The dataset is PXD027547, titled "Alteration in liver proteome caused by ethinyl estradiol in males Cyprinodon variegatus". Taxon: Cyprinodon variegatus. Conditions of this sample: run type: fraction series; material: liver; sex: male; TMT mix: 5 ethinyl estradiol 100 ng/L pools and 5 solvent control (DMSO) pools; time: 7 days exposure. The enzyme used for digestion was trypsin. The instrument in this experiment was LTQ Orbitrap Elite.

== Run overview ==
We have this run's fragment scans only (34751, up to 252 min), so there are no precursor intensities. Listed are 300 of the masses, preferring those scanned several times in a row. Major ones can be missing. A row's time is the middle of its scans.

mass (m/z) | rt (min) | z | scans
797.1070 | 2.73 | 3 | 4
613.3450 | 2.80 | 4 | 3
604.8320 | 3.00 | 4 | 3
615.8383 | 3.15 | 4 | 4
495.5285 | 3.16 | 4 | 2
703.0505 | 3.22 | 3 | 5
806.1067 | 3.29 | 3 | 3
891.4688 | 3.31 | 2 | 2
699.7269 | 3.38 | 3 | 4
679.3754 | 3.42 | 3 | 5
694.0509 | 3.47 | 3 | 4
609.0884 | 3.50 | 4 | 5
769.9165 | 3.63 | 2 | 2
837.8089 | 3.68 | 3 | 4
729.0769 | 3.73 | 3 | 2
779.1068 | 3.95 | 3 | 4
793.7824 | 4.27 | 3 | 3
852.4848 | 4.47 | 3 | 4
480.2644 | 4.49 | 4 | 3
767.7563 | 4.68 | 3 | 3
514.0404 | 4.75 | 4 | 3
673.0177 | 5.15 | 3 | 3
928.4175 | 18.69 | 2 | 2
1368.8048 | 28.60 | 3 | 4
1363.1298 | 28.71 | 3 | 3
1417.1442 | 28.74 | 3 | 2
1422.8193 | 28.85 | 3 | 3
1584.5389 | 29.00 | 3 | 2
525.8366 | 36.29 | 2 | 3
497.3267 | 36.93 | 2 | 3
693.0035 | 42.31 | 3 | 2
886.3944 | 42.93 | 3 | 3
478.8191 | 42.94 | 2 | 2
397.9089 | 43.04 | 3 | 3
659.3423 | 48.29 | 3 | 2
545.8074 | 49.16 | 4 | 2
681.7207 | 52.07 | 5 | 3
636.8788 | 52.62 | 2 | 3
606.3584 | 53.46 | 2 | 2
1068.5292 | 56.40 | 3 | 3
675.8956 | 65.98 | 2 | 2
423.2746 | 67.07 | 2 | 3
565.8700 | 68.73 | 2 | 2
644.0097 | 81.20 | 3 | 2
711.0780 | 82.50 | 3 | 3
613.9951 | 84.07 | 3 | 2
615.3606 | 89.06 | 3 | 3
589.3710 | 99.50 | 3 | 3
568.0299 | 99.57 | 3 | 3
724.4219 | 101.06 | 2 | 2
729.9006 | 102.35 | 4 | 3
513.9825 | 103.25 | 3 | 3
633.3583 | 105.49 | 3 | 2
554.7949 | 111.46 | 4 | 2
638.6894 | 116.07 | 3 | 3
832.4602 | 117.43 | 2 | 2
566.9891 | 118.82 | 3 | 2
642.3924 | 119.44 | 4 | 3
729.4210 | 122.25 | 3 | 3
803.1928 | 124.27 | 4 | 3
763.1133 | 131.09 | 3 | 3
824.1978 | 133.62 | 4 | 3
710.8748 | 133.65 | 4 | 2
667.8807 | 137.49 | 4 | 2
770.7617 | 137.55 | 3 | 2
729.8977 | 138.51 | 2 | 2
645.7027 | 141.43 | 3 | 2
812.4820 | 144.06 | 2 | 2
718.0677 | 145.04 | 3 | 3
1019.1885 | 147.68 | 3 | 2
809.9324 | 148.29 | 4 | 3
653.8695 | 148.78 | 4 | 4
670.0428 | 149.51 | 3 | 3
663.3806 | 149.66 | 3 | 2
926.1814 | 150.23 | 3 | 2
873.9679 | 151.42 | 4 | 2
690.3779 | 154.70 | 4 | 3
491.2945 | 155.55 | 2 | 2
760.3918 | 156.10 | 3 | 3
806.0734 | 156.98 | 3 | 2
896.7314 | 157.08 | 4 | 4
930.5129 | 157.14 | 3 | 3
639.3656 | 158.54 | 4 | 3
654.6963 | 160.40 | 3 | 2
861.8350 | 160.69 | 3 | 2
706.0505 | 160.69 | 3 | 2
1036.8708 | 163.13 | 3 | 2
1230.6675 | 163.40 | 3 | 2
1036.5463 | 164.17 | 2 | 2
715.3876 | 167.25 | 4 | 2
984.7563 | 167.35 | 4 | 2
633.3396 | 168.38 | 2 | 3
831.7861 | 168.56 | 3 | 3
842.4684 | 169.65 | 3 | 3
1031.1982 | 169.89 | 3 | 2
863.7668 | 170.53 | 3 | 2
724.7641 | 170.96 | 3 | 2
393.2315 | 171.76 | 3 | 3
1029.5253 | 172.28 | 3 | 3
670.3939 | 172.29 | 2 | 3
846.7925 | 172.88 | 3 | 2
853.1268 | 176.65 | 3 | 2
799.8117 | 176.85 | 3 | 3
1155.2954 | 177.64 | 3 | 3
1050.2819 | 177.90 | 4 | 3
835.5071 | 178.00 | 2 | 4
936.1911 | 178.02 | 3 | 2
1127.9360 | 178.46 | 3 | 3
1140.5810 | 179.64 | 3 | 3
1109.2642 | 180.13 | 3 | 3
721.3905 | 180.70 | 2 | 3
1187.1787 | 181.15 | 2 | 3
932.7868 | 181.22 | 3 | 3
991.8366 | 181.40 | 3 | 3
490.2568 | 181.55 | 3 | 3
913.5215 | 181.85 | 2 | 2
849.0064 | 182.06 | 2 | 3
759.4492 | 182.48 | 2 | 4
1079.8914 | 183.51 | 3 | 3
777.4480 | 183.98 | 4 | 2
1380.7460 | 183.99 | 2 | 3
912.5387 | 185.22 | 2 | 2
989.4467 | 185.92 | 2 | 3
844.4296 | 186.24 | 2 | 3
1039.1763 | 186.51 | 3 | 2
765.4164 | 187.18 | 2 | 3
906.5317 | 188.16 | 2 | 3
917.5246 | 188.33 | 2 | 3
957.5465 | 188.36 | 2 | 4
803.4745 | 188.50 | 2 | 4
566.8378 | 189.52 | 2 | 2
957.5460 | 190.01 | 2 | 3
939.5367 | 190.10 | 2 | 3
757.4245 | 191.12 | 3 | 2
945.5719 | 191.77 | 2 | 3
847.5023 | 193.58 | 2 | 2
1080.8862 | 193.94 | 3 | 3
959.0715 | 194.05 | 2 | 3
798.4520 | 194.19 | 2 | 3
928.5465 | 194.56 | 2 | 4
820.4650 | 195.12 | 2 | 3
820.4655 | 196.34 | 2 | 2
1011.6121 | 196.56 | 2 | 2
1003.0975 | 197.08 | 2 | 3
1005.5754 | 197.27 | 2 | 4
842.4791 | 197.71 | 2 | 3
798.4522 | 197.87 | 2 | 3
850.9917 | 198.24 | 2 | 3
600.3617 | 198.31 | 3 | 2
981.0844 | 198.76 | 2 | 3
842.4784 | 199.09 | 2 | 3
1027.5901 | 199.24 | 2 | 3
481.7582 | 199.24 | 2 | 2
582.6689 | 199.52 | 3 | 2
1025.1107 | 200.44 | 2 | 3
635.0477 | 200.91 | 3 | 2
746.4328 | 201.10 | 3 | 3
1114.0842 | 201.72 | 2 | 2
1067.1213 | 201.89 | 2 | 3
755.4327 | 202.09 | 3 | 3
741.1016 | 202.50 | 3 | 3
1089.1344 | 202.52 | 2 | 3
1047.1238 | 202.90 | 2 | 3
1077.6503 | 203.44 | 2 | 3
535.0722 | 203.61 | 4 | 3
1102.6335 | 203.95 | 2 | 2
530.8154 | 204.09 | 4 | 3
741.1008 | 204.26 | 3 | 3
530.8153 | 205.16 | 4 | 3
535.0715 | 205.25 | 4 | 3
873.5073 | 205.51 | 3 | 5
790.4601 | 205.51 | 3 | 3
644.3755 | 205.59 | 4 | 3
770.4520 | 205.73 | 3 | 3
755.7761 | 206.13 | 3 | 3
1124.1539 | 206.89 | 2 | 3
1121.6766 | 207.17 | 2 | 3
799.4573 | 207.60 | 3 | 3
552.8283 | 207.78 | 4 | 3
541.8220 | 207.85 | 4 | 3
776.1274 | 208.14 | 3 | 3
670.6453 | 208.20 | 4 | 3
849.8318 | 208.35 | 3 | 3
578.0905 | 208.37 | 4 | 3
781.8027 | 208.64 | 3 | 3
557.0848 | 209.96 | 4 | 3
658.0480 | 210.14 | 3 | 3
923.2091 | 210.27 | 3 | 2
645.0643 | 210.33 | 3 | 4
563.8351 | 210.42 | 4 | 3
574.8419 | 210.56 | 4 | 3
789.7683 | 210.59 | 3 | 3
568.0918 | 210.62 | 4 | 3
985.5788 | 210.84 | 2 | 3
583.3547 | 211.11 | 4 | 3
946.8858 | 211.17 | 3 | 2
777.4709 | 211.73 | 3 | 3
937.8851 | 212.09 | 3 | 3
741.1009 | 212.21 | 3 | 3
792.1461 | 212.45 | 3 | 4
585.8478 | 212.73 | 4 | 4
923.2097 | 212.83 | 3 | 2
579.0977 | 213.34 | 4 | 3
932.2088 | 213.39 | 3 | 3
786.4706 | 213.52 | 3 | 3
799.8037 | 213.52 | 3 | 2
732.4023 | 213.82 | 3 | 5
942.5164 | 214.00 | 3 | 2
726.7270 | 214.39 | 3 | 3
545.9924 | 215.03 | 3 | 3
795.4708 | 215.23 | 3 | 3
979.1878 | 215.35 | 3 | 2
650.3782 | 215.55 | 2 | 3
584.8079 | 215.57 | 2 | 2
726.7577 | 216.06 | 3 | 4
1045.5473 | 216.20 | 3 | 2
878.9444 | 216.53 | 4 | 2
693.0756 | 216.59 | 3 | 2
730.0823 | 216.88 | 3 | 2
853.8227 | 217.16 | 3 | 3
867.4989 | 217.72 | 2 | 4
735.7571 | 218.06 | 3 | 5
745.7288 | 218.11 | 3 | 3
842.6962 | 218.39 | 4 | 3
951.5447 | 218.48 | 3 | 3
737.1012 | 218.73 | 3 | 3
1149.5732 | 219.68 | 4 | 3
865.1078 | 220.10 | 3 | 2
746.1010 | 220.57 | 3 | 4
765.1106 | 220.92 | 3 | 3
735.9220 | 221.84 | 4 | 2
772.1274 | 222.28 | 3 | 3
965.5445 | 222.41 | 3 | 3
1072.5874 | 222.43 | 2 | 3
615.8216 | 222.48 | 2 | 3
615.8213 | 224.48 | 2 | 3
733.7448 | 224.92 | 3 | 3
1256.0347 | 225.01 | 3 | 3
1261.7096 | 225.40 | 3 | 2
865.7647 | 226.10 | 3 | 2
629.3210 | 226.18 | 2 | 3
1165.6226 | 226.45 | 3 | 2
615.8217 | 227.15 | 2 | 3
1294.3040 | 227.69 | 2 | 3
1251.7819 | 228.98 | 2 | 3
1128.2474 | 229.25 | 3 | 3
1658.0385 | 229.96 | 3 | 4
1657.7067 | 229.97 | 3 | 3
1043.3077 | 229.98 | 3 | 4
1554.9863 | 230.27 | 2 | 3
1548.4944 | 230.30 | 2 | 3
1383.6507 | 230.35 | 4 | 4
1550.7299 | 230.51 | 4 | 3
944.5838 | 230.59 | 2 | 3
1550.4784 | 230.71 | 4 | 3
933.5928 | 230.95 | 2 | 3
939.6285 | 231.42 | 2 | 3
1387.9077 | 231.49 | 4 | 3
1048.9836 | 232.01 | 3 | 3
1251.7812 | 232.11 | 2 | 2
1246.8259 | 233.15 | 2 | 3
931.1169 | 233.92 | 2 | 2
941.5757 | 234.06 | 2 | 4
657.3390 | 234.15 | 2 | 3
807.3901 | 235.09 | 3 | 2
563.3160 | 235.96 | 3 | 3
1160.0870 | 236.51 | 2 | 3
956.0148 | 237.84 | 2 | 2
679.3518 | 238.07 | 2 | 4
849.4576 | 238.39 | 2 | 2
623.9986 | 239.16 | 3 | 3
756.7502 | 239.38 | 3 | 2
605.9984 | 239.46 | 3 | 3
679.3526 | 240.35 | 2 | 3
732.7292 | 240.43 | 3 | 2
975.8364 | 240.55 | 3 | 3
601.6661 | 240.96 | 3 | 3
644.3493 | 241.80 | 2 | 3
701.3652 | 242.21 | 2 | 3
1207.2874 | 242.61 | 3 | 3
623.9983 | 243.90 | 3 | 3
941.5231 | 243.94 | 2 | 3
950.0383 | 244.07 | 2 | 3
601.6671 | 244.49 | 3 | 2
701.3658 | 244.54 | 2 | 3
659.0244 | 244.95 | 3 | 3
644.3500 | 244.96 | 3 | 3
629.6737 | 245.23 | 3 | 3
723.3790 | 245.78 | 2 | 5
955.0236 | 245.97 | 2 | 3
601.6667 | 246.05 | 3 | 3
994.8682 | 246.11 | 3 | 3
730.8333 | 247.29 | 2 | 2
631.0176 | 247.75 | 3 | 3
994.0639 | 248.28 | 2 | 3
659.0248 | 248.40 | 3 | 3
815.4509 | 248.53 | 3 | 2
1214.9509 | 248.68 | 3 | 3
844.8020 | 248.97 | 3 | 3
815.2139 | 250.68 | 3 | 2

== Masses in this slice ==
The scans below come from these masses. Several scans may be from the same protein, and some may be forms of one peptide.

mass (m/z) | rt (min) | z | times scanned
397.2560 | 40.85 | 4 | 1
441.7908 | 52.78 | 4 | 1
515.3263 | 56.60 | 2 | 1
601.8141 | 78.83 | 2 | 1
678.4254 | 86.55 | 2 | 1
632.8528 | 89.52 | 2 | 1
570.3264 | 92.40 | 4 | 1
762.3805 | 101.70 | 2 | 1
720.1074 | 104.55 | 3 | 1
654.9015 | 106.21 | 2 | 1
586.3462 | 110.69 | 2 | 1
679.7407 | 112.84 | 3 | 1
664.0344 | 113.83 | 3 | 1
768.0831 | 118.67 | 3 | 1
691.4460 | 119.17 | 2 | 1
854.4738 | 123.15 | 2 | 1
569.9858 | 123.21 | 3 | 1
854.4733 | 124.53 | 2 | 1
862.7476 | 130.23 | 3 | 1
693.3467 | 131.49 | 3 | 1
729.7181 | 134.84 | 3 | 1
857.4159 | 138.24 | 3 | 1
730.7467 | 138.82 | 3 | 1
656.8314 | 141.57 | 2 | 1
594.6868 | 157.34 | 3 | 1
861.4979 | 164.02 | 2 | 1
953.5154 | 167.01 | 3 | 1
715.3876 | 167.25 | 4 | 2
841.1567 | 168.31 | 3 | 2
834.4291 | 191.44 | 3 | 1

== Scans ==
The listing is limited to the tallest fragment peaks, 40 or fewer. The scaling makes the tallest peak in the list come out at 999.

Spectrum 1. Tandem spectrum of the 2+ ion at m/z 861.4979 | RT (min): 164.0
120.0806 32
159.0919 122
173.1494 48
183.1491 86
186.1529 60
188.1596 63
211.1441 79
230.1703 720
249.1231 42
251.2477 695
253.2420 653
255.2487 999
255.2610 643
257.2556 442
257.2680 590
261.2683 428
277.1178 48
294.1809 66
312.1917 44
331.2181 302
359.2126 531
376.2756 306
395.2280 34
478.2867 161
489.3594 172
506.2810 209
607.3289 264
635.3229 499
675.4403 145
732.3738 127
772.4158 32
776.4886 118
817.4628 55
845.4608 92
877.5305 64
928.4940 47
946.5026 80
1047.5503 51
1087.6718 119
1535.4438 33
Fragment annotation: y1 376.2756, y2 489.3594, y3 675.4403, y4 776.4886, y5 877.5305, y7 1087.6718, b1 359.2126, b2 506.2810, b3 635.3229, b4 732.3738, b5 845.4608, b6 946.5026, b7 1047.5503, b6-H2O 928.4940, a1 331.2181, a2 478.2867, a3 607.3289, a5 817.4628, internal PLT-H2O 294.1809, internal PLT 312.1917, immonium F 120.0806, immonium W 159.0919, cleaved tag 230.1703
Best hit: [TMT6plex]-EFEPLTTWLK[TMT6plex]
Probability: 0.99
Other contenders: none close
Protein: Endoplasmin (A0A3Q2FP25)

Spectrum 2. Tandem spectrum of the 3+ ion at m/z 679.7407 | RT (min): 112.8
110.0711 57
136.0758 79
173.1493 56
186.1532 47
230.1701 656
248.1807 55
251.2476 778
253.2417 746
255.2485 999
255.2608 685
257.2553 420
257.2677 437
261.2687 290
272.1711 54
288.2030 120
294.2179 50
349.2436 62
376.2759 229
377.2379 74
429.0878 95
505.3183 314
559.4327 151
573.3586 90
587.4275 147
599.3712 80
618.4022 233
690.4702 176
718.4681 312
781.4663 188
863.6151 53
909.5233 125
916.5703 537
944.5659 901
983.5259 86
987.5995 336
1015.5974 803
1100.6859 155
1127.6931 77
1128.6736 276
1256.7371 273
Fragment annotation: y1 376.2759, y2 505.3183, y3 618.4022, y4 781.4663, y5 909.5233, b1 587.4275, b1++ 294.2179, b2 718.4681, b4 944.5659, b5 1015.5974, b7 1256.7371, a1 559.4327, a2 690.4702, a4 916.5703, a5 987.5995, immonium Y 136.0758, cleaved tag 230.1701
Best hit: [TMT6plex]-K[TMT6plex]MPEAIQYIEK[TMT6plex]
Probability: 0.99
Other contenders: none close
Protein: Gamma-soluble NSF attachment protein (A0A3Q2CBV1)

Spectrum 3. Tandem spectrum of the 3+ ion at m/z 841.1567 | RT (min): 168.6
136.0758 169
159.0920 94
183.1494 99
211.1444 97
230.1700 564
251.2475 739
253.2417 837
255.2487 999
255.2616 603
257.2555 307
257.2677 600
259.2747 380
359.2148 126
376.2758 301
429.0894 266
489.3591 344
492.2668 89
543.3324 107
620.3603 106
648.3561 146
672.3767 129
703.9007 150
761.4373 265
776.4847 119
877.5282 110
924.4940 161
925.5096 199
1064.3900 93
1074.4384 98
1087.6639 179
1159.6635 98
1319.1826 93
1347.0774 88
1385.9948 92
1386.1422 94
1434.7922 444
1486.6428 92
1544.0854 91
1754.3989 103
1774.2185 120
Relative to scan 1, this peptide measures about 799.47 Da heavier. The peaks in common include that scan's b1, y1, y2, y4, y5 and y7. Shifted by that mass: that scan's b3 to 1434.7922 (b8 here).
Fragment annotation: y1 376.2758, y2 489.3591, y4 776.4847, y5 877.5282, y7 1087.6639, b1 359.2148, b3 543.3324, b4 672.3767, b8 1434.7922, immonium W 159.0920, cleaved tag 230.1700
Best hit: [TMT6plex]-EALEK[TMT6plex]EFEPLTTWLK[TMT6plex]
Probability: 0.99
Other contenders: none close
Protein: Endoplasmin (A0A3Q2FP25)

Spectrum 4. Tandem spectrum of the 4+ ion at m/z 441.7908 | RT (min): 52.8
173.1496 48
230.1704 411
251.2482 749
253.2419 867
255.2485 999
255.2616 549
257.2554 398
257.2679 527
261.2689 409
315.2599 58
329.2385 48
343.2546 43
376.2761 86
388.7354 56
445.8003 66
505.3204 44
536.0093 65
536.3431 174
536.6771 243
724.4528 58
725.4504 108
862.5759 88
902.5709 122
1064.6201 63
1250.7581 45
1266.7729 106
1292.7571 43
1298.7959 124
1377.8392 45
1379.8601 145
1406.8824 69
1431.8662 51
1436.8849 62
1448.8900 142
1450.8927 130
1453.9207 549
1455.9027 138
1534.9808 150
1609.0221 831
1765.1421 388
Fragment annotation: y1 376.2761, y2 505.3204, y3 862.5759, b1 343.2546, b4 902.5709, a1 315.2599, cleaved tag 230.1704
Best hit: [TMT6plex]-IK[TMT6plex]SDK[TMT6plex]EK[TMT6plex]
Probability: 0.90
Other contenders: none close
Protein: Endoplasmin (A0A3Q2FP25)

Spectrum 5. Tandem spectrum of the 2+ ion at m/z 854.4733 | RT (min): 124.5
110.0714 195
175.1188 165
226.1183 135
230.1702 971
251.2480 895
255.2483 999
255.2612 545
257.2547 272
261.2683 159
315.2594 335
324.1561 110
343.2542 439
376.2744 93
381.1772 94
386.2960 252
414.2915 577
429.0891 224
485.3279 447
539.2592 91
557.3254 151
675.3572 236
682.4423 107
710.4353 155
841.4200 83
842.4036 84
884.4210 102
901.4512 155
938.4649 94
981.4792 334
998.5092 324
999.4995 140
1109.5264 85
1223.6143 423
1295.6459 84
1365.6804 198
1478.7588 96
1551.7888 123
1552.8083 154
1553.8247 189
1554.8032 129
Fragment annotation: y1 175.1188, y6 675.3572, y8 901.4512, y9 998.5092, y11 1223.6143, y13 1365.6804, b1 343.2542, b2 414.2915, b3 485.3279, b5 710.4353, y8-NH3 884.4210, y9-NH3 981.4792, y10-NH3 1109.5264, a1 315.2594, a2 386.2960, a5 682.4423, internal PQ 226.1183, internal PPE 324.1561, internal PPEG 381.1772, cleaved tag 230.1702
Best hit: [TMT6plex]-LAAPQPPEGWSGLR
Probability: 0.99
Other contenders: none close
Protein: Liver carboxylesterase 2-like (A0A3Q2CHP4)

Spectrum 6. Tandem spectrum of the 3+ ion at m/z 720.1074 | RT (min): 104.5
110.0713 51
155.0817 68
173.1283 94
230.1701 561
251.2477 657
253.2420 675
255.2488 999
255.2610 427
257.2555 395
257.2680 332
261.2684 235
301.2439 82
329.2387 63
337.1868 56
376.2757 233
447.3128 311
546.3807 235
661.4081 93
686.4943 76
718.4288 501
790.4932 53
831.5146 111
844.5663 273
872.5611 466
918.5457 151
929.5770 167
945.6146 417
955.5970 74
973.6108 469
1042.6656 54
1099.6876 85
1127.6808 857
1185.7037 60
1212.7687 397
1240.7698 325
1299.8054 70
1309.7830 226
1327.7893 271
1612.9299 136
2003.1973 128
Fragment annotation: y1 376.2757, y2 447.3128, y3 546.3807, y4 661.4081, y5 718.4288, y6 831.5146, y7 918.5457, y10 1185.7037, b1 329.2387, b2 686.4943, b4 872.5611, b5 973.6108, b7 1127.6808, b8 1240.7698, b9 1327.7893, b12 1612.9299, b5-H2O 955.5970, b9-H2O 1309.7830, a1 301.2439, a4 844.5663, a5 945.6146, a7 1099.6876, a8 1212.7687, a9 1299.8054, internal PG 155.0817, cleaved tag 230.1701
Best hit: [TMT6plex]-VK[TMT6plex]GETPGLSIGDVAK[TMT6plex]
Probability: 0.99
Other contenders: none close
Protein: High mobility group protein B1-like (A0A3Q2CZM1)

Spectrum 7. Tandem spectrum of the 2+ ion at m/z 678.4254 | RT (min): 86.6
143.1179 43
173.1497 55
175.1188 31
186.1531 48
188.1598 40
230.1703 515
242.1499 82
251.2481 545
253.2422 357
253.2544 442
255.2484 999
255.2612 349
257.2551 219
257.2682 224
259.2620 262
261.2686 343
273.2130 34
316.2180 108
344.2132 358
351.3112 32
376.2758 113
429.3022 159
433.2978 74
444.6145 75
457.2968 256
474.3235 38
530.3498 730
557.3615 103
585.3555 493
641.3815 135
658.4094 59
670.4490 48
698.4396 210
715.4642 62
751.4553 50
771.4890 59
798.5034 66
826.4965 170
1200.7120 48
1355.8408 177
Fragment annotation: y1 376.2758, y2 433.2978, y3 530.3498, y4 658.4094, y5 771.4890, b1 344.2132, b2 457.2968, b3 585.3555, b4 698.4396, b5 826.4965, y4-NH3 641.3815, a1 316.2180, a2 429.3022, a3 557.3615, a4 670.4490, a5 798.5034, p 1355.8408, cleaved tag 230.1703
Best hit: [TMT6plex]-NLQLQPGK[TMT6plex]
Probability: 0.99
Other contenders: none close
Protein: Sterol carrier protein 2b (A0A3Q2GC28)

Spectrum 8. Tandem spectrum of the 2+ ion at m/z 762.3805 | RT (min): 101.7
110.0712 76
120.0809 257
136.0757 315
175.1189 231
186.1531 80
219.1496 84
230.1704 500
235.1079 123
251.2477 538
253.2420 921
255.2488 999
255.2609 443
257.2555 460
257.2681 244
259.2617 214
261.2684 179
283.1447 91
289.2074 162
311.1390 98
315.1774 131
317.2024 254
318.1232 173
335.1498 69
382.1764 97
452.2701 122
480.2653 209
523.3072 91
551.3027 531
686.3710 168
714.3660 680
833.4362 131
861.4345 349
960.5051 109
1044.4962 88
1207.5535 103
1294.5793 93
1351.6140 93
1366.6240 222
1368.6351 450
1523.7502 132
Fragment annotation: y1 175.1189, y2 335.1498, y8 1044.4962, y9 1207.5535, b1 317.2024, b2 480.2653, b3 551.3027, b4 714.3660, b5 861.4345, b6 960.5051, y2-NH3 318.1232, a1 289.2074, a2 452.2701, a3 523.3072, a4 686.3710, a5 833.4362, p 1523.7502, internal AYF 382.1764, immonium F 120.0809, immonium Y 136.0757, cleaved tag 230.1704
Best hit: [TMT6plex]-SYAYFVQTC[Carbamidomethyl]R
Probability: 0.99
Other contenders: none close
Protein: High mobility group protein B1-like (A0A3Q2CZM1)

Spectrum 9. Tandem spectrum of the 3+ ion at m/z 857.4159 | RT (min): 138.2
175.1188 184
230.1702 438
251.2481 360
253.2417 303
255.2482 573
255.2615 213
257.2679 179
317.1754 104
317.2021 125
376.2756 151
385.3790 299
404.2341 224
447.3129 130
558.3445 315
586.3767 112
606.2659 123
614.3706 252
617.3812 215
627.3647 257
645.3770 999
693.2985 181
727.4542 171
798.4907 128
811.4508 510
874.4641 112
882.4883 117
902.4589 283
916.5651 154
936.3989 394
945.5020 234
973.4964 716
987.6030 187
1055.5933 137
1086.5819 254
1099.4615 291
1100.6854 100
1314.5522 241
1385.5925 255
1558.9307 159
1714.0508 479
Fragment annotation: y1 175.1188, y5 606.2659, y6 693.2985, y8 936.3989, y9 1099.4615, y11 1314.5522, y12 1385.5925, b3 558.3445, b4 645.3770, b6 902.4589, b7 973.4964, b8 1086.5819, b4-H2O 627.3647, a4 617.3812, a6 874.4641, a7 945.5020, cleaved tag 230.1702
Best hit: [TMT6plex]-LTNSPC[Carbamidomethyl]ALVASQYGWSGNMER
Probability: 0.99
Other contenders: none close
Protein: Endoplasmin (A0A3Q2FP25)

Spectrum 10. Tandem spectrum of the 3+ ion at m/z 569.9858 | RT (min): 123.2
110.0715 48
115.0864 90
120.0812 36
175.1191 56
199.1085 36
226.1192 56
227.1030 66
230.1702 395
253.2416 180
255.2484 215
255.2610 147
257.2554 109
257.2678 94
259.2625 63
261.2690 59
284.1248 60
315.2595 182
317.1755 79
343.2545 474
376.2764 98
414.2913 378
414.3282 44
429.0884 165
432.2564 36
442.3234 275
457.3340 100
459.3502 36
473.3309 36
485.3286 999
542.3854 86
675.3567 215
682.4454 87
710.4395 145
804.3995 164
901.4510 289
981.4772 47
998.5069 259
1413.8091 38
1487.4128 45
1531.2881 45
Same neutral mass as scan 5, in a different charge state. The peaks in common include that scan's b1, b2, b3, b5, y1, y6, y8 and y9.
Fragment annotation: y1 175.1191, y4 432.2564, y6 675.3567, y7 804.3995, y8 901.4510, y9 998.5069, b1 343.2545, b2 414.2913, b3 485.3286, b5 710.4395, y9-NH3 981.4772, a1 315.2595, a3 457.3340, a5 682.4454, internal PE-CO 199.1085, internal PQ 226.1192, internal PE 227.1030, internal PEG 284.1248, cleaved tag 230.1702
Best hit: [TMT6plex]-LAAPQPPEGWSGLR
Probability: 0.99
Other contenders: none close
Protein: Liver carboxylesterase 2-like (A0A3Q2CHP4)

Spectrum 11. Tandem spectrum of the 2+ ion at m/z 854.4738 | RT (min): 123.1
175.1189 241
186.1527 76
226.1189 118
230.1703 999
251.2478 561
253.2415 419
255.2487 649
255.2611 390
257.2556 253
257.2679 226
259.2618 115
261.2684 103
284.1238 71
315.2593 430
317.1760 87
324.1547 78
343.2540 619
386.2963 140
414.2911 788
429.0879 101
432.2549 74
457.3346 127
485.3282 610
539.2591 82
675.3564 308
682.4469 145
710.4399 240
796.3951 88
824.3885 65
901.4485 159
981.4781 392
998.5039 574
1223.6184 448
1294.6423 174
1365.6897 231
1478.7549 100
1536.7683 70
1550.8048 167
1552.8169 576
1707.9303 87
The same precursor as scan 5. Recurring here: scan 5's b3, b5, y1, y6, y8, y9, y11 and y13.
Fragment annotation: y1 175.1189, y4 432.2549, y6 675.3564, y8 901.4485, y9 998.5039, y11 1223.6184, y12 1294.6423, y13 1365.6897, b1 343.2540, b2 414.2911, b3 485.3282, b5 710.4399, y9-NH3 981.4781, a1 315.2593, a2 386.2963, a3 457.3346, a5 682.4469, p 1707.9303, internal PQ 226.1189, internal PEG 284.1238, internal PPE 324.1547, cleaved tag 230.1703
Best hit: [TMT6plex]-LAAPQPPEGWSGLR
Probability: 0.99
Other contenders: none close
Protein: Liver carboxylesterase 2-like (A0A3Q2CHP4)

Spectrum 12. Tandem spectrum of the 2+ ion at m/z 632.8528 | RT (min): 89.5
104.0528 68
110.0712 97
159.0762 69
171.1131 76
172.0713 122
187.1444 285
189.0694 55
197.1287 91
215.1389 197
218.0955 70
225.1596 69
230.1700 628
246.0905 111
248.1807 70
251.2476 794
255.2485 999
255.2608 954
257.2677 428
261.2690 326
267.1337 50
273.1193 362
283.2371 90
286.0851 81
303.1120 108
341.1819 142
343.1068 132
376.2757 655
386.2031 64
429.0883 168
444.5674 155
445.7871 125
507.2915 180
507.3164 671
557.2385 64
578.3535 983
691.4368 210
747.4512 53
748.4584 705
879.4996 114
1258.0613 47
Fragment annotation: y1 376.2757, y2 507.3164, y3 578.3535, y4 691.4368, y5 748.4584, y6 879.4996, b2 215.1389, b4 386.2031, b2-H2O 197.1287, b6-NH3 557.2385, a2 187.1444, internal TGN 273.1193, internal GNM 303.1120, immonium M 104.0528, cleaved tag 230.1700
Best hit: ITGNMGLAMK[TMT6plex]
Probability: 0.99
Other contenders: none close
Protein: Sterol carrier protein 2b (A0A3Q2GC28)

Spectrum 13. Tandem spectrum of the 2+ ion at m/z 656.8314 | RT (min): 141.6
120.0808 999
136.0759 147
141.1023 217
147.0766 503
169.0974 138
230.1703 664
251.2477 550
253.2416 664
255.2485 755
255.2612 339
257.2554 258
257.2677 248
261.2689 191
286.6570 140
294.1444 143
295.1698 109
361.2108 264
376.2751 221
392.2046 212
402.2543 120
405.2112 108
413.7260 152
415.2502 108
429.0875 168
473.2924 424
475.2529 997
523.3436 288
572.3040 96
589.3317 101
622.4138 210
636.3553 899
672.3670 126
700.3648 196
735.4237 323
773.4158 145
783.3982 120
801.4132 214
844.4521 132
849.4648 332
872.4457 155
Fragment annotation: y1 147.0766, y2 294.1444, b1 361.2108, b2 475.2529, b3 572.3040, b4 700.3648, b5 801.4132, b6 872.4457, b5-H2O 783.3982, a4 672.3670, a5 773.4158, a6 844.4521, immonium F 120.0808, cleaved tag 230.1703
Best hit: [TMT6plex]-MNPQTAFFQ
Probability: 0.99
Other contenders: none close
Protein: Sterol carrier protein 2b (A0A3Q2GC28)

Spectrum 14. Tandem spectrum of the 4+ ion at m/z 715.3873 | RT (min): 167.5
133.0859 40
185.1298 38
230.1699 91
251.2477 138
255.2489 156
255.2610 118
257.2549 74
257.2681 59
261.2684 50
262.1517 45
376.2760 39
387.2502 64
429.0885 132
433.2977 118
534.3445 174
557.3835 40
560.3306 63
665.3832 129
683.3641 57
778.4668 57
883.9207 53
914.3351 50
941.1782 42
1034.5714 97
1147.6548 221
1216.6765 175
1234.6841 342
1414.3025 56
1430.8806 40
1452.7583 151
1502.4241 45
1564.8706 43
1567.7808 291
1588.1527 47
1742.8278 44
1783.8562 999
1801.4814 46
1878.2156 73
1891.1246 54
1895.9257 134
Fragment annotation: y1 376.2760, y2 433.2977, y3 534.3445, y4 665.3832, y5 778.4668, b3++ 387.2502, b5 1034.5714, b6 1147.6548, b7 1234.6841, b8++ 683.3641, b9 1452.7583, b10 1567.7808, b12 1783.8562, b7-H2O 1216.6765, b12-NH3++ 883.9207, internal LA 185.1298, cleaved tag 230.1699
Best hit: [TMT6plex]-K[TMT6plex]ADC[Carbamidomethyl]TISMSDTDLLALMTGK[TMT6plex]
Probability: 0.99
Other contenders: none close
Protein: Sterol carrier protein 2b (A0A3Q2GC28)

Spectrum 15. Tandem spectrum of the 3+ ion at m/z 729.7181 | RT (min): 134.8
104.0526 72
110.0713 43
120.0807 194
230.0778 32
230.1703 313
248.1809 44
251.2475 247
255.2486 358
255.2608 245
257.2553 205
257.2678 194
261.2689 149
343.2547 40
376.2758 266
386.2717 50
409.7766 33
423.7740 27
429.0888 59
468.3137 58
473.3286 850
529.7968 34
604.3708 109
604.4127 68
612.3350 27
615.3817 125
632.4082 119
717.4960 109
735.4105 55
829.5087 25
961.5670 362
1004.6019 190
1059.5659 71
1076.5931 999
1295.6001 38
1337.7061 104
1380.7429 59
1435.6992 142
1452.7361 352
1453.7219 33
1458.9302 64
Fragment annotation: y1 376.2758, y2 473.3286, y3 604.3708, y4 735.4105, b1 386.2717, b3 632.4082, b5++ 423.7740, b6 961.5670, b7 1076.5931, b8++ 612.3350, b9 1337.7061, b10 1452.7361, b2-NH3 468.3137, b3-NH3 615.3817, b5-NH3 829.5087, b7-NH3 1059.5659, b7-H2O++ 529.7968, b10-NH3 1435.6992, a3 604.4127, internal ND 230.0778, immonium M 104.0526, immonium F 120.0807, cleaved tag 230.1703
Best hit: [TMT6plex]-RVFITDDFNDMMPK[TMT6plex]
Probability: 0.99
Other contenders: none close
Protein: Endoplasmin (A0A3Q2FP25)

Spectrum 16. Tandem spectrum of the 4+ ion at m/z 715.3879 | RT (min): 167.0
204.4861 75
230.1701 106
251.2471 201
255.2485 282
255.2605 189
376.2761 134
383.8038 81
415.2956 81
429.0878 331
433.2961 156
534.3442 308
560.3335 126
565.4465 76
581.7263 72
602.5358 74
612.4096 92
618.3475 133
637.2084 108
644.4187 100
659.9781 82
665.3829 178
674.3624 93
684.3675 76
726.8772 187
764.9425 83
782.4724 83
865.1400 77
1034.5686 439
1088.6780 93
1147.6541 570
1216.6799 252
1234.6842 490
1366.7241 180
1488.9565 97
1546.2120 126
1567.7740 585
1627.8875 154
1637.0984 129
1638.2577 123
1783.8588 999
Same precursor as scan 14 and at about the same time. Recurring here: scan 14's b6, b7, b10, b12, y1, y2, y3 and y4.
Fragment annotation: y1 376.2761, y2 433.2961, y3 534.3442, y4 665.3829, b5 1034.5686, b6 1147.6541, b7 1234.6842, b9++ 726.8772, b10 1567.7740, b12 1783.8588, b7-H2O 1216.6799, b8-H2O++ 674.3624, cleaved tag 230.1701
Best hit: [TMT6plex]-K[TMT6plex]ADC[Carbamidomethyl]TISMSDTDLLALMTGK[TMT6plex]
Probability: 0.99
Other contenders: none close
Protein: Sterol carrier protein 2b (A0A3Q2GC28)

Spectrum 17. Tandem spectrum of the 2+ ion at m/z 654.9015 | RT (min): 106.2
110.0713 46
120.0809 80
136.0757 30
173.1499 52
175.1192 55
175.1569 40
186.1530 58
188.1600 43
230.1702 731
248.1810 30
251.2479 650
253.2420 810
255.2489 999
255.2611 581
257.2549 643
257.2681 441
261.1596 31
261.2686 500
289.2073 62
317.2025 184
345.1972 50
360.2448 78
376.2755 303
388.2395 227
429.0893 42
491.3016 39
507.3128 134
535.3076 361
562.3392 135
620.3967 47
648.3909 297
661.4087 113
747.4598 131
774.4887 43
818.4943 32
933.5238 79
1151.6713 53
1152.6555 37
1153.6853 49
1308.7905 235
Fragment annotation: y1 376.2755, y2 491.3016, y3 562.3392, y4 661.4087, y5 774.4887, b1 317.2025, b2 388.2395, b3 535.3076, b4 648.3909, b5 747.4598, b6 818.4943, b7 933.5238, a1 289.2073, a2 360.2448, a3 507.3128, a4 620.3967, p 1308.7905, immonium F 120.0809, cleaved tag 230.1702
Best hit: [TMT6plex]-SAFLVADK[TMT6plex]
Probability: 0.99
Other contenders: none close
Protein: Endoplasmin (A0A3Q2FP25)

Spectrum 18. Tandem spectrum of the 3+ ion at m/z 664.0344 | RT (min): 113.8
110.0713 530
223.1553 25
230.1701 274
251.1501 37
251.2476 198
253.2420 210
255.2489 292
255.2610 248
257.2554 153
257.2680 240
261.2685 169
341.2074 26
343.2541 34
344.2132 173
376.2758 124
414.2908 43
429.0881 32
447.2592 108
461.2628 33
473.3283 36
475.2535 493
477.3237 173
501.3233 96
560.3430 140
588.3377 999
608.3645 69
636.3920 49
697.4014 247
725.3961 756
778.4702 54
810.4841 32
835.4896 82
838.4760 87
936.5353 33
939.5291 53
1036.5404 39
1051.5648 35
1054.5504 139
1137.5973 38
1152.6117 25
Fragment annotation: y1 376.2758, y2 477.3237, y3 608.3645, y5 778.4702, y6 835.4896, y7 936.5353, y8 1051.5648, y9 1152.6117, b1 344.2132, b2 475.2535, b3 588.3377, b4 725.3961, b5 838.4760, b6 939.5291, b7 1054.5504, b6-H2O++ 461.2628, b7-H2O 1036.5404, b8-H2O 1137.5973, a2 447.2592, a3 560.3430, a4 697.4014, a5 810.4841, internal LH-CO 223.1553, internal LH 251.1501, immonium H 110.0713, cleaved tag 230.1701
Best hit: [TMT6plex]-NMLHITDTGIGMTK[TMT6plex]
Probability: 0.99
Other contenders: none close
Protein: Endoplasmin (A0A3Q2FP25)

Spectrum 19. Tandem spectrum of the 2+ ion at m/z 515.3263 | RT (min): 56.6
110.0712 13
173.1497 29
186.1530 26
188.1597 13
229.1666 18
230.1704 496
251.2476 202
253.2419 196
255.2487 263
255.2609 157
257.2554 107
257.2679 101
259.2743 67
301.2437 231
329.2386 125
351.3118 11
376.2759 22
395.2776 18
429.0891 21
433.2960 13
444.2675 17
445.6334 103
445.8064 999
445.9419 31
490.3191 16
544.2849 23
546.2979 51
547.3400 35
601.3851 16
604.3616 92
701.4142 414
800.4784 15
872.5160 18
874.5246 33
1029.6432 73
Fragment annotation: y1 376.2759, y2 433.2960, y3 490.3191, y4 547.3400, y5 604.3616, y6 701.4142, b1 329.2386, a1 301.2437, p 1029.6432, cleaved tag 230.1704
Best hit: [TMT6plex]-VPGGGGK[TMT6plex]
Probability: 0.99
Other contenders: none close
Protein: Gamma-soluble NSF attachment protein (A0A3Q2CBV1)

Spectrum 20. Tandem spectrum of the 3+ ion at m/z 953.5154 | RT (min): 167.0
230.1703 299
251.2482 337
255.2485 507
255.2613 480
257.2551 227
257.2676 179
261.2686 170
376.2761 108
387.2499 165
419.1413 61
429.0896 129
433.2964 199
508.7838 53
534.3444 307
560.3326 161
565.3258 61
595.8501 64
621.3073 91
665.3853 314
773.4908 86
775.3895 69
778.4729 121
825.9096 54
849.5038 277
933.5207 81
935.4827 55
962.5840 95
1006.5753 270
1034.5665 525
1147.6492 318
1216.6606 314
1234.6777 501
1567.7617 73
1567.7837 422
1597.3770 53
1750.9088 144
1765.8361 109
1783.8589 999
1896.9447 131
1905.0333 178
Same neutral mass as scan 16, in a different charge state and at about the same time. Shared peaks include scan 16's b6, b7, b10, b12, y1, y2, y3 and y4.
Fragment annotation: y1 376.2761, y2 433.2964, y3 534.3444, y4 665.3853, y5 778.4729, y6 849.5038, y7 962.5840, y9++ 595.8501, b3 773.4908, b3++ 387.2499, b4 933.5207, b5 1034.5665, b6 1147.6492, b7 1234.6777, b10 1567.7837, b12 1783.8589, b13 1896.9447, b5-H2O++ 508.7838, b6-H2O++ 565.3258, b7-H2O 1216.6606, b10-H2O++ 775.3895, b11-H2O++ 825.9096, b12-H2O 1765.8361, a5 1006.5753, internal SDTD 419.1413, cleaved tag 230.1703
Best hit: [TMT6plex]-K[TMT6plex]ADC[Carbamidomethyl]TISMSDTDLLALMTGK[TMT6plex]
Probability: 0.99
Other contenders: none close
Protein: Sterol carrier protein 2b (A0A3Q2GC28)

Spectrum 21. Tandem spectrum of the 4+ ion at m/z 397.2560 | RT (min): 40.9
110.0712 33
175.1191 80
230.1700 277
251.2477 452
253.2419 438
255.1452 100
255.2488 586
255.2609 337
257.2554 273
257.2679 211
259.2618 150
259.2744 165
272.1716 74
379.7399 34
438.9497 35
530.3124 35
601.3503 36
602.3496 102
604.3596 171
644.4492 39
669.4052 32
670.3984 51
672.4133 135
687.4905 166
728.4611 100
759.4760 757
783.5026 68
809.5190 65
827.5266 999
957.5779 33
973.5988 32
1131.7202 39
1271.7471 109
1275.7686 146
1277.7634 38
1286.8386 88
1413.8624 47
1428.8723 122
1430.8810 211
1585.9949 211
Fragment annotation: y1 175.1191, y2 272.1716, y5 827.5266, b2 644.4492, b3 759.4760, b5 957.5779, b6+++ 438.9497, y2-NH3 255.1452, y5-H2O 809.5190, p 1585.9949, cleaved tag 230.1700
Best hit: [TMT6plex]-GK[TMT6plex]DPTK[TMT6plex]PR
Probability: 0.99
Other contenders: none close
Protein: High mobility group protein B1-like (A0A3Q2CZM1)

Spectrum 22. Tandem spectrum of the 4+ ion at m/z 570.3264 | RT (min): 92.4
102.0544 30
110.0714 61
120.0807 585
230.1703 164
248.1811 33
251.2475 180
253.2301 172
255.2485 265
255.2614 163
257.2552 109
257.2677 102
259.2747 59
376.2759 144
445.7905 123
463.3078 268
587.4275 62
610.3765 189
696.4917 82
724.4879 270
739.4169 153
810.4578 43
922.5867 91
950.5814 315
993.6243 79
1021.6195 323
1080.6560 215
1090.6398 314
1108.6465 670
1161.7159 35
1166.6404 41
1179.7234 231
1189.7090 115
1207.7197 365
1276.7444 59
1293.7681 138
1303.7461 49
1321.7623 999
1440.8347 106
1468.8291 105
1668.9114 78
Fragment annotation: y1 376.2759, y2 463.3078, y3 610.3765, y4 739.4169, y5 810.4578, b1 587.4275, b2 724.4879, b4 950.5814, b5 1021.6195, b6 1108.6465, b7 1207.7197, b8 1321.7623, b9 1468.8291, b11 1668.9114, b6-H2O 1090.6398, b7-H2O 1189.7090, b8-H2O 1303.7461, a2 696.4917, a4 922.5867, a5 993.6243, a6 1080.6560, a7 1179.7234, a8 1293.7681, a9 1440.8347, immonium E 102.0544, immonium H 110.0714, immonium F 120.0807, cleaved tag 230.1703
Best hit: [TMT6plex]-K[TMT6plex]HPEASVNFAEFSK[TMT6plex]
Probability: 0.99
Other contenders: none close
Protein: High mobility group protein B1-like (A0A3Q2CZM1)

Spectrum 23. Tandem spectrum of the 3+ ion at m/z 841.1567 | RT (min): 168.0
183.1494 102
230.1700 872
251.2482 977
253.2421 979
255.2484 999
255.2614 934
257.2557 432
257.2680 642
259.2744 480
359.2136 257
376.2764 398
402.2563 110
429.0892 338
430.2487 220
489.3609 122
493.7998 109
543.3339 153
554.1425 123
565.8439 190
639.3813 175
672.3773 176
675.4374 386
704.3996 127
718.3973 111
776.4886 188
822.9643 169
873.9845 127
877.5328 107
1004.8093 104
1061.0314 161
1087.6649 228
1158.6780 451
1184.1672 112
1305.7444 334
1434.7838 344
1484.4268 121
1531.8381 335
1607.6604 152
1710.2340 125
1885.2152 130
Same precursor as scan 3. Shared peaks include that scan's b3, b4, b8, y1, y2, y4, y5 and y7.
Fragment annotation: y1 376.2764, y2 489.3609, y3 675.4374, y4 776.4886, y5 877.5328, y7 1087.6649, b1 359.2136, b2 430.2487, b3 543.3339, b4 672.3773, b6 1158.6780, b7 1305.7444, b8 1434.7838, b9 1531.8381, b10++ 822.9643, a2 402.2563, cleaved tag 230.1700
Best hit: [TMT6plex]-EALEK[TMT6plex]EFEPLTTWLK[TMT6plex]
Probability: 0.99
Other contenders: none close
Protein: Endoplasmin (A0A3Q2FP25)

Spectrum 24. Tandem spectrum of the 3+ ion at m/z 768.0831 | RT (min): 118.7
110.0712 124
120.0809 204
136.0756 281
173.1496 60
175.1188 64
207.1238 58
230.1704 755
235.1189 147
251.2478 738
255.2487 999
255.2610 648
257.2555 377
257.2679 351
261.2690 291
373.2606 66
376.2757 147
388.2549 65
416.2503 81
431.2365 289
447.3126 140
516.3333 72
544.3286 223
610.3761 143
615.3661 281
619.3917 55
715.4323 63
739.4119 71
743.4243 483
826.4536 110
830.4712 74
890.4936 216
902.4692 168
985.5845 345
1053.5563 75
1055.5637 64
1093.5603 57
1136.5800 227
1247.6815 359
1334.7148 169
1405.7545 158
Fragment annotation: y1 376.2757, y2 447.3126, y3 610.3761, y4 739.4119, y5 826.4536, y8 1055.5637, b1 416.2503, b4 985.5845, b6 1247.6815, b7 1334.7148, b8 1405.7545, a1 388.2549, immonium F 120.0809, immonium Y 136.0756, cleaved tag 230.1704
Best hit: [TMT6plex]-WK[TMT6plex]PDFDSAASEYAK[TMT6plex]
Probability: 0.99
Other contenders: none close
Protein: Gamma-soluble NSF attachment protein (A0A3Q2CBV1)

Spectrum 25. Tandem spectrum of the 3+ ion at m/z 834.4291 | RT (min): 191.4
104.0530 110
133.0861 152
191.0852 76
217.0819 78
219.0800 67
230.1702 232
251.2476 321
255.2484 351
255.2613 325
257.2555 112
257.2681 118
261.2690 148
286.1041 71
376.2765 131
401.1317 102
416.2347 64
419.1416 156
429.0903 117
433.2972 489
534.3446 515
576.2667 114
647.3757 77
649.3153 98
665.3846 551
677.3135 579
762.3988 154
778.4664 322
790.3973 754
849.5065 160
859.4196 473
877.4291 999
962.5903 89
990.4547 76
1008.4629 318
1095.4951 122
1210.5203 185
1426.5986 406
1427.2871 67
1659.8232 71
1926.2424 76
Compared with scan 14, the neutral mass is about 357.25 Da lighter. The peaks in common include scan 14's y1, y2, y3, y4 and y5. Shifted by that mass: scan 14's b5 to 677.3135 (b4 here), b6 to 790.3973 (b5 here), b7 to 877.4291 (b6 here), b9 to 1095.4951 (b8 here), b10 to 1210.5203 (b9 here).
Fragment annotation: y1 376.2765, y2 433.2972, y3 534.3446, y4 665.3846, y5 778.4664, y6 849.5065, y7 962.5903, b2 416.2347, b3 576.2667, b4 677.3135, b5 790.3973, b6 877.4291, b7 1008.4629, b8 1095.4951, b9 1210.5203, b11 1426.5986, y4-H2O 647.3757, b6-H2O 859.4196, b7-H2O 990.4547, a4 649.3153, a5 762.3988, internal SM-CO 191.0852, internal DT 217.0819, internal SM 219.0800, internal SDTD 419.1416, immonium M 104.0530, cleaved tag 230.1702
Best hit: [TMT6plex]-ADC[Carbamidomethyl]TISMSDTDLLALMTGK[TMT6plex]
Probability: 0.99
Other contenders: none close
Protein: Sterol carrier protein 2b (A0A3Q2GC28)

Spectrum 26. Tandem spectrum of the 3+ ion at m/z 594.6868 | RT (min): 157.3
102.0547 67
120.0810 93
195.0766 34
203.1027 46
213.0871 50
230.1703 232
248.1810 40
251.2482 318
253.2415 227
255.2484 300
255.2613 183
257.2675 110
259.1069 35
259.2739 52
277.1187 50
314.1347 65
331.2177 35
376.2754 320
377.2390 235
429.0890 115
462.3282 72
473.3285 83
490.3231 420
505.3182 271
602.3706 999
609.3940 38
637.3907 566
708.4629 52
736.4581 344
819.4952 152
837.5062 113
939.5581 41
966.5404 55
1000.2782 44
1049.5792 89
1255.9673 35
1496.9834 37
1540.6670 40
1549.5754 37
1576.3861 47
Fragment annotation: y1 376.2754, y2 505.3182, y3 602.3706, b1 377.2390, b2 490.3231, b3 637.3907, b4 736.4581, b5 837.5062, b6 966.5404, b5-H2O 819.4952, b7-H2O 1049.5792, a2 462.3282, a3 609.3940, a4 708.4629, immonium E 102.0547, immonium F 120.0810, cleaved tag 230.1703
Best hit: [TMT6plex]-FIFVTETLPEK[TMT6plex]
Probability: 0.99
Other contenders: none close
Protein: Liver carboxylesterase 2-like (A0A3Q2CHP4)

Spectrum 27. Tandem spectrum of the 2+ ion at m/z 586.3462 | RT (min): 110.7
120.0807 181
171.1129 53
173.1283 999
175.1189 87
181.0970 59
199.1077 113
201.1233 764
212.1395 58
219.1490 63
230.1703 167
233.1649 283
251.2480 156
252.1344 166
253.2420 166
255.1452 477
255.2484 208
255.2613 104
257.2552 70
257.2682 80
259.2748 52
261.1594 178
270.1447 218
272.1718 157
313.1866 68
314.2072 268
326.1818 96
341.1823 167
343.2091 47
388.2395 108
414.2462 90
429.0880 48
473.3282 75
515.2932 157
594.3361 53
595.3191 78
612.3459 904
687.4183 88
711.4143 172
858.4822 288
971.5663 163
Fragment annotation: y1 175.1189, y2 272.1718, y3 343.2091, y4 414.2462, y5 515.2932, y6 612.3459, y7 711.4143, y8 858.4822, y9 971.5663, b2 201.1233, b3 314.2072, y2-NH3 255.1452, y3-NH3 326.1818, y6-H2O 594.3361, y6-NH3 595.3191, a2 173.1283, internal PT-CO 171.1129, internal PT-H2O 181.0970, internal PT 199.1077, internal LF-CO 233.1649, internal PTA-H2O 252.1344, internal LF 261.1594, internal PTA 270.1447, internal PTAA 341.1823, immonium F 120.0807
Best hit: SILFVPTAAPR
Probability: 0.99
Other contenders: none close
Protein: Endoplasmin (A0A3Q2FP25)

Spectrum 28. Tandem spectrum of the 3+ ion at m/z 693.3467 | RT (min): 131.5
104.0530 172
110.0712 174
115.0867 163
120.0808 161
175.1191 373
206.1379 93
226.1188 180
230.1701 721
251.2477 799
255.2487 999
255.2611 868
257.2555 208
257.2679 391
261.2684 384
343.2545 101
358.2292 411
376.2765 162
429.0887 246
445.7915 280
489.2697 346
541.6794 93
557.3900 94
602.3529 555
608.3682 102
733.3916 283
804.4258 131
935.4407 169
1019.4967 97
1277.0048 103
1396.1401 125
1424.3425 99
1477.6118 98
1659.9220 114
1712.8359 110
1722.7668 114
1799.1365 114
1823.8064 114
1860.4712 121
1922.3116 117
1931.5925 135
Fragment annotation: y1 175.1191, y7 935.4407, b1 358.2292, b2 489.2697, b3 602.3529, b4 733.3916, b5 804.4258, immonium M 104.0530, cleaved tag 230.1701
Best hit: [TMT6plex]-QMIMANPQMQQLMER
Probability: 0.99
Other contenders: none close
Protein: Ubiquilin-4 (A0A3Q2FMT7)

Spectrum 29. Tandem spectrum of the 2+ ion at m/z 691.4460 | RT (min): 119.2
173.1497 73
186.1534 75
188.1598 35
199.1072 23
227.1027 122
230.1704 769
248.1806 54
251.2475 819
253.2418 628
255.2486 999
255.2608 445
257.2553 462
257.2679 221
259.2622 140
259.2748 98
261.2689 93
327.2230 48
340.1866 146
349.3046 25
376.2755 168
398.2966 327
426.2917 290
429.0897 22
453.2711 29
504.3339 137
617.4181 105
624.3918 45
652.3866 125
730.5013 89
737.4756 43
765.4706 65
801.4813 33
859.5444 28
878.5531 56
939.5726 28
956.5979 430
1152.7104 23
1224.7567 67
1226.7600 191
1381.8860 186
Fragment annotation: y1 376.2755, y2 504.3339, y3 617.4181, y4 730.5013, y5 859.5444, y6 956.5979, b1 327.2230, b2 426.2917, b4 652.3866, b5 765.4706, b6 878.5531, y6-NH3 939.5726, a2 398.2966, a4 624.3918, a5 737.4756, p 1381.8860, internal PEL 340.1866, internal PELL 453.2711, cleaved tag 230.1704
Best hit: [TMT6plex]-PVPELLQK[TMT6plex]
Probability: 0.99
Other contenders: none close
Protein: Liver carboxylesterase 2-like (A0A3Q2CHP4)

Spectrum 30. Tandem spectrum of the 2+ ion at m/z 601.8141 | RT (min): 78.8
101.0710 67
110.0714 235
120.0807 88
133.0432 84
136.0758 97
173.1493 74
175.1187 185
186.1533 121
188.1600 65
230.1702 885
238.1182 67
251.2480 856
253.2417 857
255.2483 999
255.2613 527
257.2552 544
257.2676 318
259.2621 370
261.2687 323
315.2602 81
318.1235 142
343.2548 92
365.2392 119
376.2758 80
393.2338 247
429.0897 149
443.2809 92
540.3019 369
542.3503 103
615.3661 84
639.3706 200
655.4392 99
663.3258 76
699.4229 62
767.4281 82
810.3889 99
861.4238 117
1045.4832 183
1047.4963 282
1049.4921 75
Against scan 8, the neutral mass is about 321.13 Da lighter. The peaks in common include that scan's y1. Shifted by that mass: that scan's b4 to 393.2338 (b1 here), b5 to 540.3019 (b2 here), b6 to 639.3706 (b3 here).
Fragment annotation: y1 175.1187, y5 663.3258, y6 810.3889, b1 393.2338, b2 540.3019, b3 639.3706, b4 767.4281, y2-NH3 318.1235, a1 365.2392, immonium Q 101.0710, immonium F 120.0807, immonium C(cam) 133.0432, immonium Y 136.0758, cleaved tag 230.1702
Best hit: [TMT6plex]-YFVQTC[Carbamidomethyl]R
Probability: 0.98
Other contenders: none close
Protein: High mobility group protein B1-like (A0A3Q2CZM1)

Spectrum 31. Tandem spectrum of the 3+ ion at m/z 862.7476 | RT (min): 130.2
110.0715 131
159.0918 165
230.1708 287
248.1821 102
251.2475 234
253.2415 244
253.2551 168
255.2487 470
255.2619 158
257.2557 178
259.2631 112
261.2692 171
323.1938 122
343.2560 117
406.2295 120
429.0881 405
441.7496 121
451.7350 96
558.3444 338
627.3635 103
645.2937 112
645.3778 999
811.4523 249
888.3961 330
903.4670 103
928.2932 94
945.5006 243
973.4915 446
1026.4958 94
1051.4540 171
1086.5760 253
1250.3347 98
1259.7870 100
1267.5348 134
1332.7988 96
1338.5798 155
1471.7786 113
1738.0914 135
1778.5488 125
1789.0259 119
Against scan 9, this peptide measures about 16.00 Da heavier. The peaks in common include that scan's b3, b4, b7 and b8.
Fragment annotation: b1 343.2560, b3 558.3444, b4 645.3778, b7 973.4915, b8 1086.5760, b12 1471.7786, y6-CH4SO 645.2937, y8-CH4SO 888.3961, y9-CH4SO 1051.4540, b4-H2O 627.3635, a7 945.5006, immonium W 159.0918, cleaved tag 230.1708
Best hit: [TMT6plex]-LTNSPC[Carbamidomethyl]ALVASQYGWSGNM[Oxidation]ER
Probability: 0.90
Other contenders: none close
Protein: Endoplasmin (A0A3Q2FP25)

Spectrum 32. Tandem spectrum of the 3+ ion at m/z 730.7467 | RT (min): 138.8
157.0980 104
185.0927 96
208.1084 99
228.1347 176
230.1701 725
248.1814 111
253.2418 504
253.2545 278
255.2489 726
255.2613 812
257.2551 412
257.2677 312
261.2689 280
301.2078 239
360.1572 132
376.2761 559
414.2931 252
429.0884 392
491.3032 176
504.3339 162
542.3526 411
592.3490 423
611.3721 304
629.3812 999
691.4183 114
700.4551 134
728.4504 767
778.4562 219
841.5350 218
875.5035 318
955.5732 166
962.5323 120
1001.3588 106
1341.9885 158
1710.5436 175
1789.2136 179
Fragment annotation: y1 376.2761, y2 491.3032, y3 592.3490, y4 691.4183, y5 778.4562, y6 875.5035, y7 962.5323, b1 301.2078, b2 414.2931, b3 542.3526, b4 629.3812, b5 728.4504, b6 841.5350, b7 955.5732, b4-H2O 611.3721, a5 700.4551, internal SP-CO 157.0980, internal SP 185.0927, internal LN 228.1347, cleaved tag 230.1701
Best hit: [TMT6plex]-AIQSVLNLC[Carbamidomethyl]SPSVTDK[TMT6plex]
Probability: 0.99
Other contenders: none close
Protein: V-type proton ATPase subunit a (A0A3Q2E2G9)

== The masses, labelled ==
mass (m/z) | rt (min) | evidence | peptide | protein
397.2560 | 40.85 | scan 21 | [TMT6plex]-GK[TMT6plex]DPTK[TMT6plex]PR | High mobility group protein B1-like (A0A3Q2CZM1)
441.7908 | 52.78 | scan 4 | [TMT6plex]-IK[TMT6plex]SDK[TMT6plex]EK[TMT6plex] | Endoplasmin (A0A3Q2FP25)
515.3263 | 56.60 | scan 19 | [TMT6plex]-VPGGGGK[TMT6plex] | Gamma-soluble NSF attachment protein (A0A3Q2CBV1)
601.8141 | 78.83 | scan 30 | [TMT6plex]-YFVQTC[Carbamidomethyl]R | High mobility group protein B1-like (A0A3Q2CZM1)
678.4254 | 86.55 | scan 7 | [TMT6plex]-NLQLQPGK[TMT6plex] | Sterol carrier protein 2b (A0A3Q2GC28)
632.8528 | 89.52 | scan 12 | ITGNMGLAMK[TMT6plex] | Sterol carrier protein 2b (A0A3Q2GC28)
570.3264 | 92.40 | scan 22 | [TMT6plex]-K[TMT6plex]HPEASVNFAEFSK[TMT6plex] | High mobility group protein B1-like (A0A3Q2CZM1)
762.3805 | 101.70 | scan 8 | [TMT6plex]-SYAYFVQTC[Carbamidomethyl]R | High mobility group protein B1-like (A0A3Q2CZM1)
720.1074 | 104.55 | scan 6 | [TMT6plex]-VK[TMT6plex]GETPGLSIGDVAK[TMT6plex] | High mobility group protein B1-like (A0A3Q2CZM1)
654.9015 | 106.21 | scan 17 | [TMT6plex]-SAFLVADK[TMT6plex] | Endoplasmin (A0A3Q2FP25)
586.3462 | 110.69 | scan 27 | SILFVPTAAPR | Endoplasmin (A0A3Q2FP25)
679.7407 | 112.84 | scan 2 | [TMT6plex]-K[TMT6plex]MPEAIQYIEK[TMT6plex] | Gamma-soluble NSF attachment protein (A0A3Q2CBV1)
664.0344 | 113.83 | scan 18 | [TMT6plex]-NMLHITDTGIGMTK[TMT6plex] | Endoplasmin (A0A3Q2FP25)
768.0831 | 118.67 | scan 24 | [TMT6plex]-WK[TMT6plex]PDFDSAASEYAK[TMT6plex] | Gamma-soluble NSF attachment protein (A0A3Q2CBV1)
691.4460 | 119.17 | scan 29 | [TMT6plex]-PVPELLQK[TMT6plex] | Liver carboxylesterase 2-like (A0A3Q2CHP4)
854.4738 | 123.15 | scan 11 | [TMT6plex]-LAAPQPPEGWSGLR | Liver carboxylesterase 2-like (A0A3Q2CHP4)
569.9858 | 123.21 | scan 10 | [TMT6plex]-LAAPQPPEGWSGLR | Liver carboxylesterase 2-like (A0A3Q2CHP4)
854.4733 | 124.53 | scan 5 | [TMT6plex]-LAAPQPPEGWSGLR | Liver carboxylesterase 2-like (A0A3Q2CHP4)
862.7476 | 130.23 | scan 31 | [TMT6plex]-LTNSPC[Carbamidomethyl]ALVASQYGWSGNM[Oxidation]ER | Endoplasmin (A0A3Q2FP25)
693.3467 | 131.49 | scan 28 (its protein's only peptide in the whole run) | [TMT6plex]-QMIMANPQMQQLMER | Ubiquilin-4 (A0A3Q2FMT7) (rests on one peptide)
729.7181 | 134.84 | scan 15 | [TMT6plex]-RVFITDDFNDMMPK[TMT6plex] | Endoplasmin (A0A3Q2FP25)
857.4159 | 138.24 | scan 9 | [TMT6plex]-LTNSPC[Carbamidomethyl]ALVASQYGWSGNMER | Endoplasmin (A0A3Q2FP25)
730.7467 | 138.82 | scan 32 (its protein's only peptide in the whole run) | [TMT6plex]-AIQSVLNLC[Carbamidomethyl]SPSVTDK[TMT6plex] | V-type proton ATPase subunit a (A0A3Q2E2G9) (rests on one peptide)
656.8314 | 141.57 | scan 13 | [TMT6plex]-MNPQTAFFQ | Sterol carrier protein 2b (A0A3Q2GC28)
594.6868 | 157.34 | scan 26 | [TMT6plex]-FIFVTETLPEK[TMT6plex] | Liver carboxylesterase 2-like (A0A3Q2CHP4)
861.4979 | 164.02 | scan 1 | [TMT6plex]-EFEPLTTWLK[TMT6plex] | Endoplasmin (A0A3Q2FP25)
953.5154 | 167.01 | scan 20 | [TMT6plex]-K[TMT6plex]ADC[Carbamidomethyl]TISMSDTDLLALMTGK[TMT6plex] | Sterol carrier protein 2b (A0A3Q2GC28)
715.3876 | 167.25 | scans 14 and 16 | [TMT6plex]-K[TMT6plex]ADC[Carbamidomethyl]TISMSDTDLLALMTGK[TMT6plex] | Sterol carrier protein 2b (A0A3Q2GC28)
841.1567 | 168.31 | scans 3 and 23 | [TMT6plex]-EALEK[TMT6plex]EFEPLTTWLK[TMT6plex] | Endoplasmin (A0A3Q2FP25)
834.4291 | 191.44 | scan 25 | [TMT6plex]-ADC[Carbamidomethyl]TISMSDTDLLALMTGK[TMT6plex] | Sterol carrier protein 2b (A0A3Q2GC28)

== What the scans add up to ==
- Scans 1, 3, 4, 9, 15, 17, 18, 23, 27 and 31: 8 peptides of Endoplasmin (A0A3Q2FP25). These scans cover residues 136-156, 201-208, 387-397, 417-430, 611-625 and 642-662 of its 796 residues.
- Scans 2, 19 and 24: 3 peptides of Gamma-soluble NSF attachment protein (A0A3Q2CBV1). These scans cover residues 27-40, 84-94 and 269-275 of its 306 residues.
- Scans 5, 10, 11, 26 and 29: 3 peptides of Liver carboxylesterase 2-like (A0A3Q2CHP4). These scans cover residues 539-549, 603-616 and 853-860 of its 1094 residues.
- Scans 6, 8, 21, 22 and 30: 5 peptides of High mobility group protein B1-like (A0A3Q2CZM1). These scans cover residues 2-9, 14-23, 29-42 and 112-126 of its 201 residues.
- Scans 7, 12, 13, 14, 16, 20 and 25: 5 peptides of Sterol carrier protein 2b (A0A3Q2GC28). These scans cover residues 77-105, 110-119 and 122-129 of its 132 residues.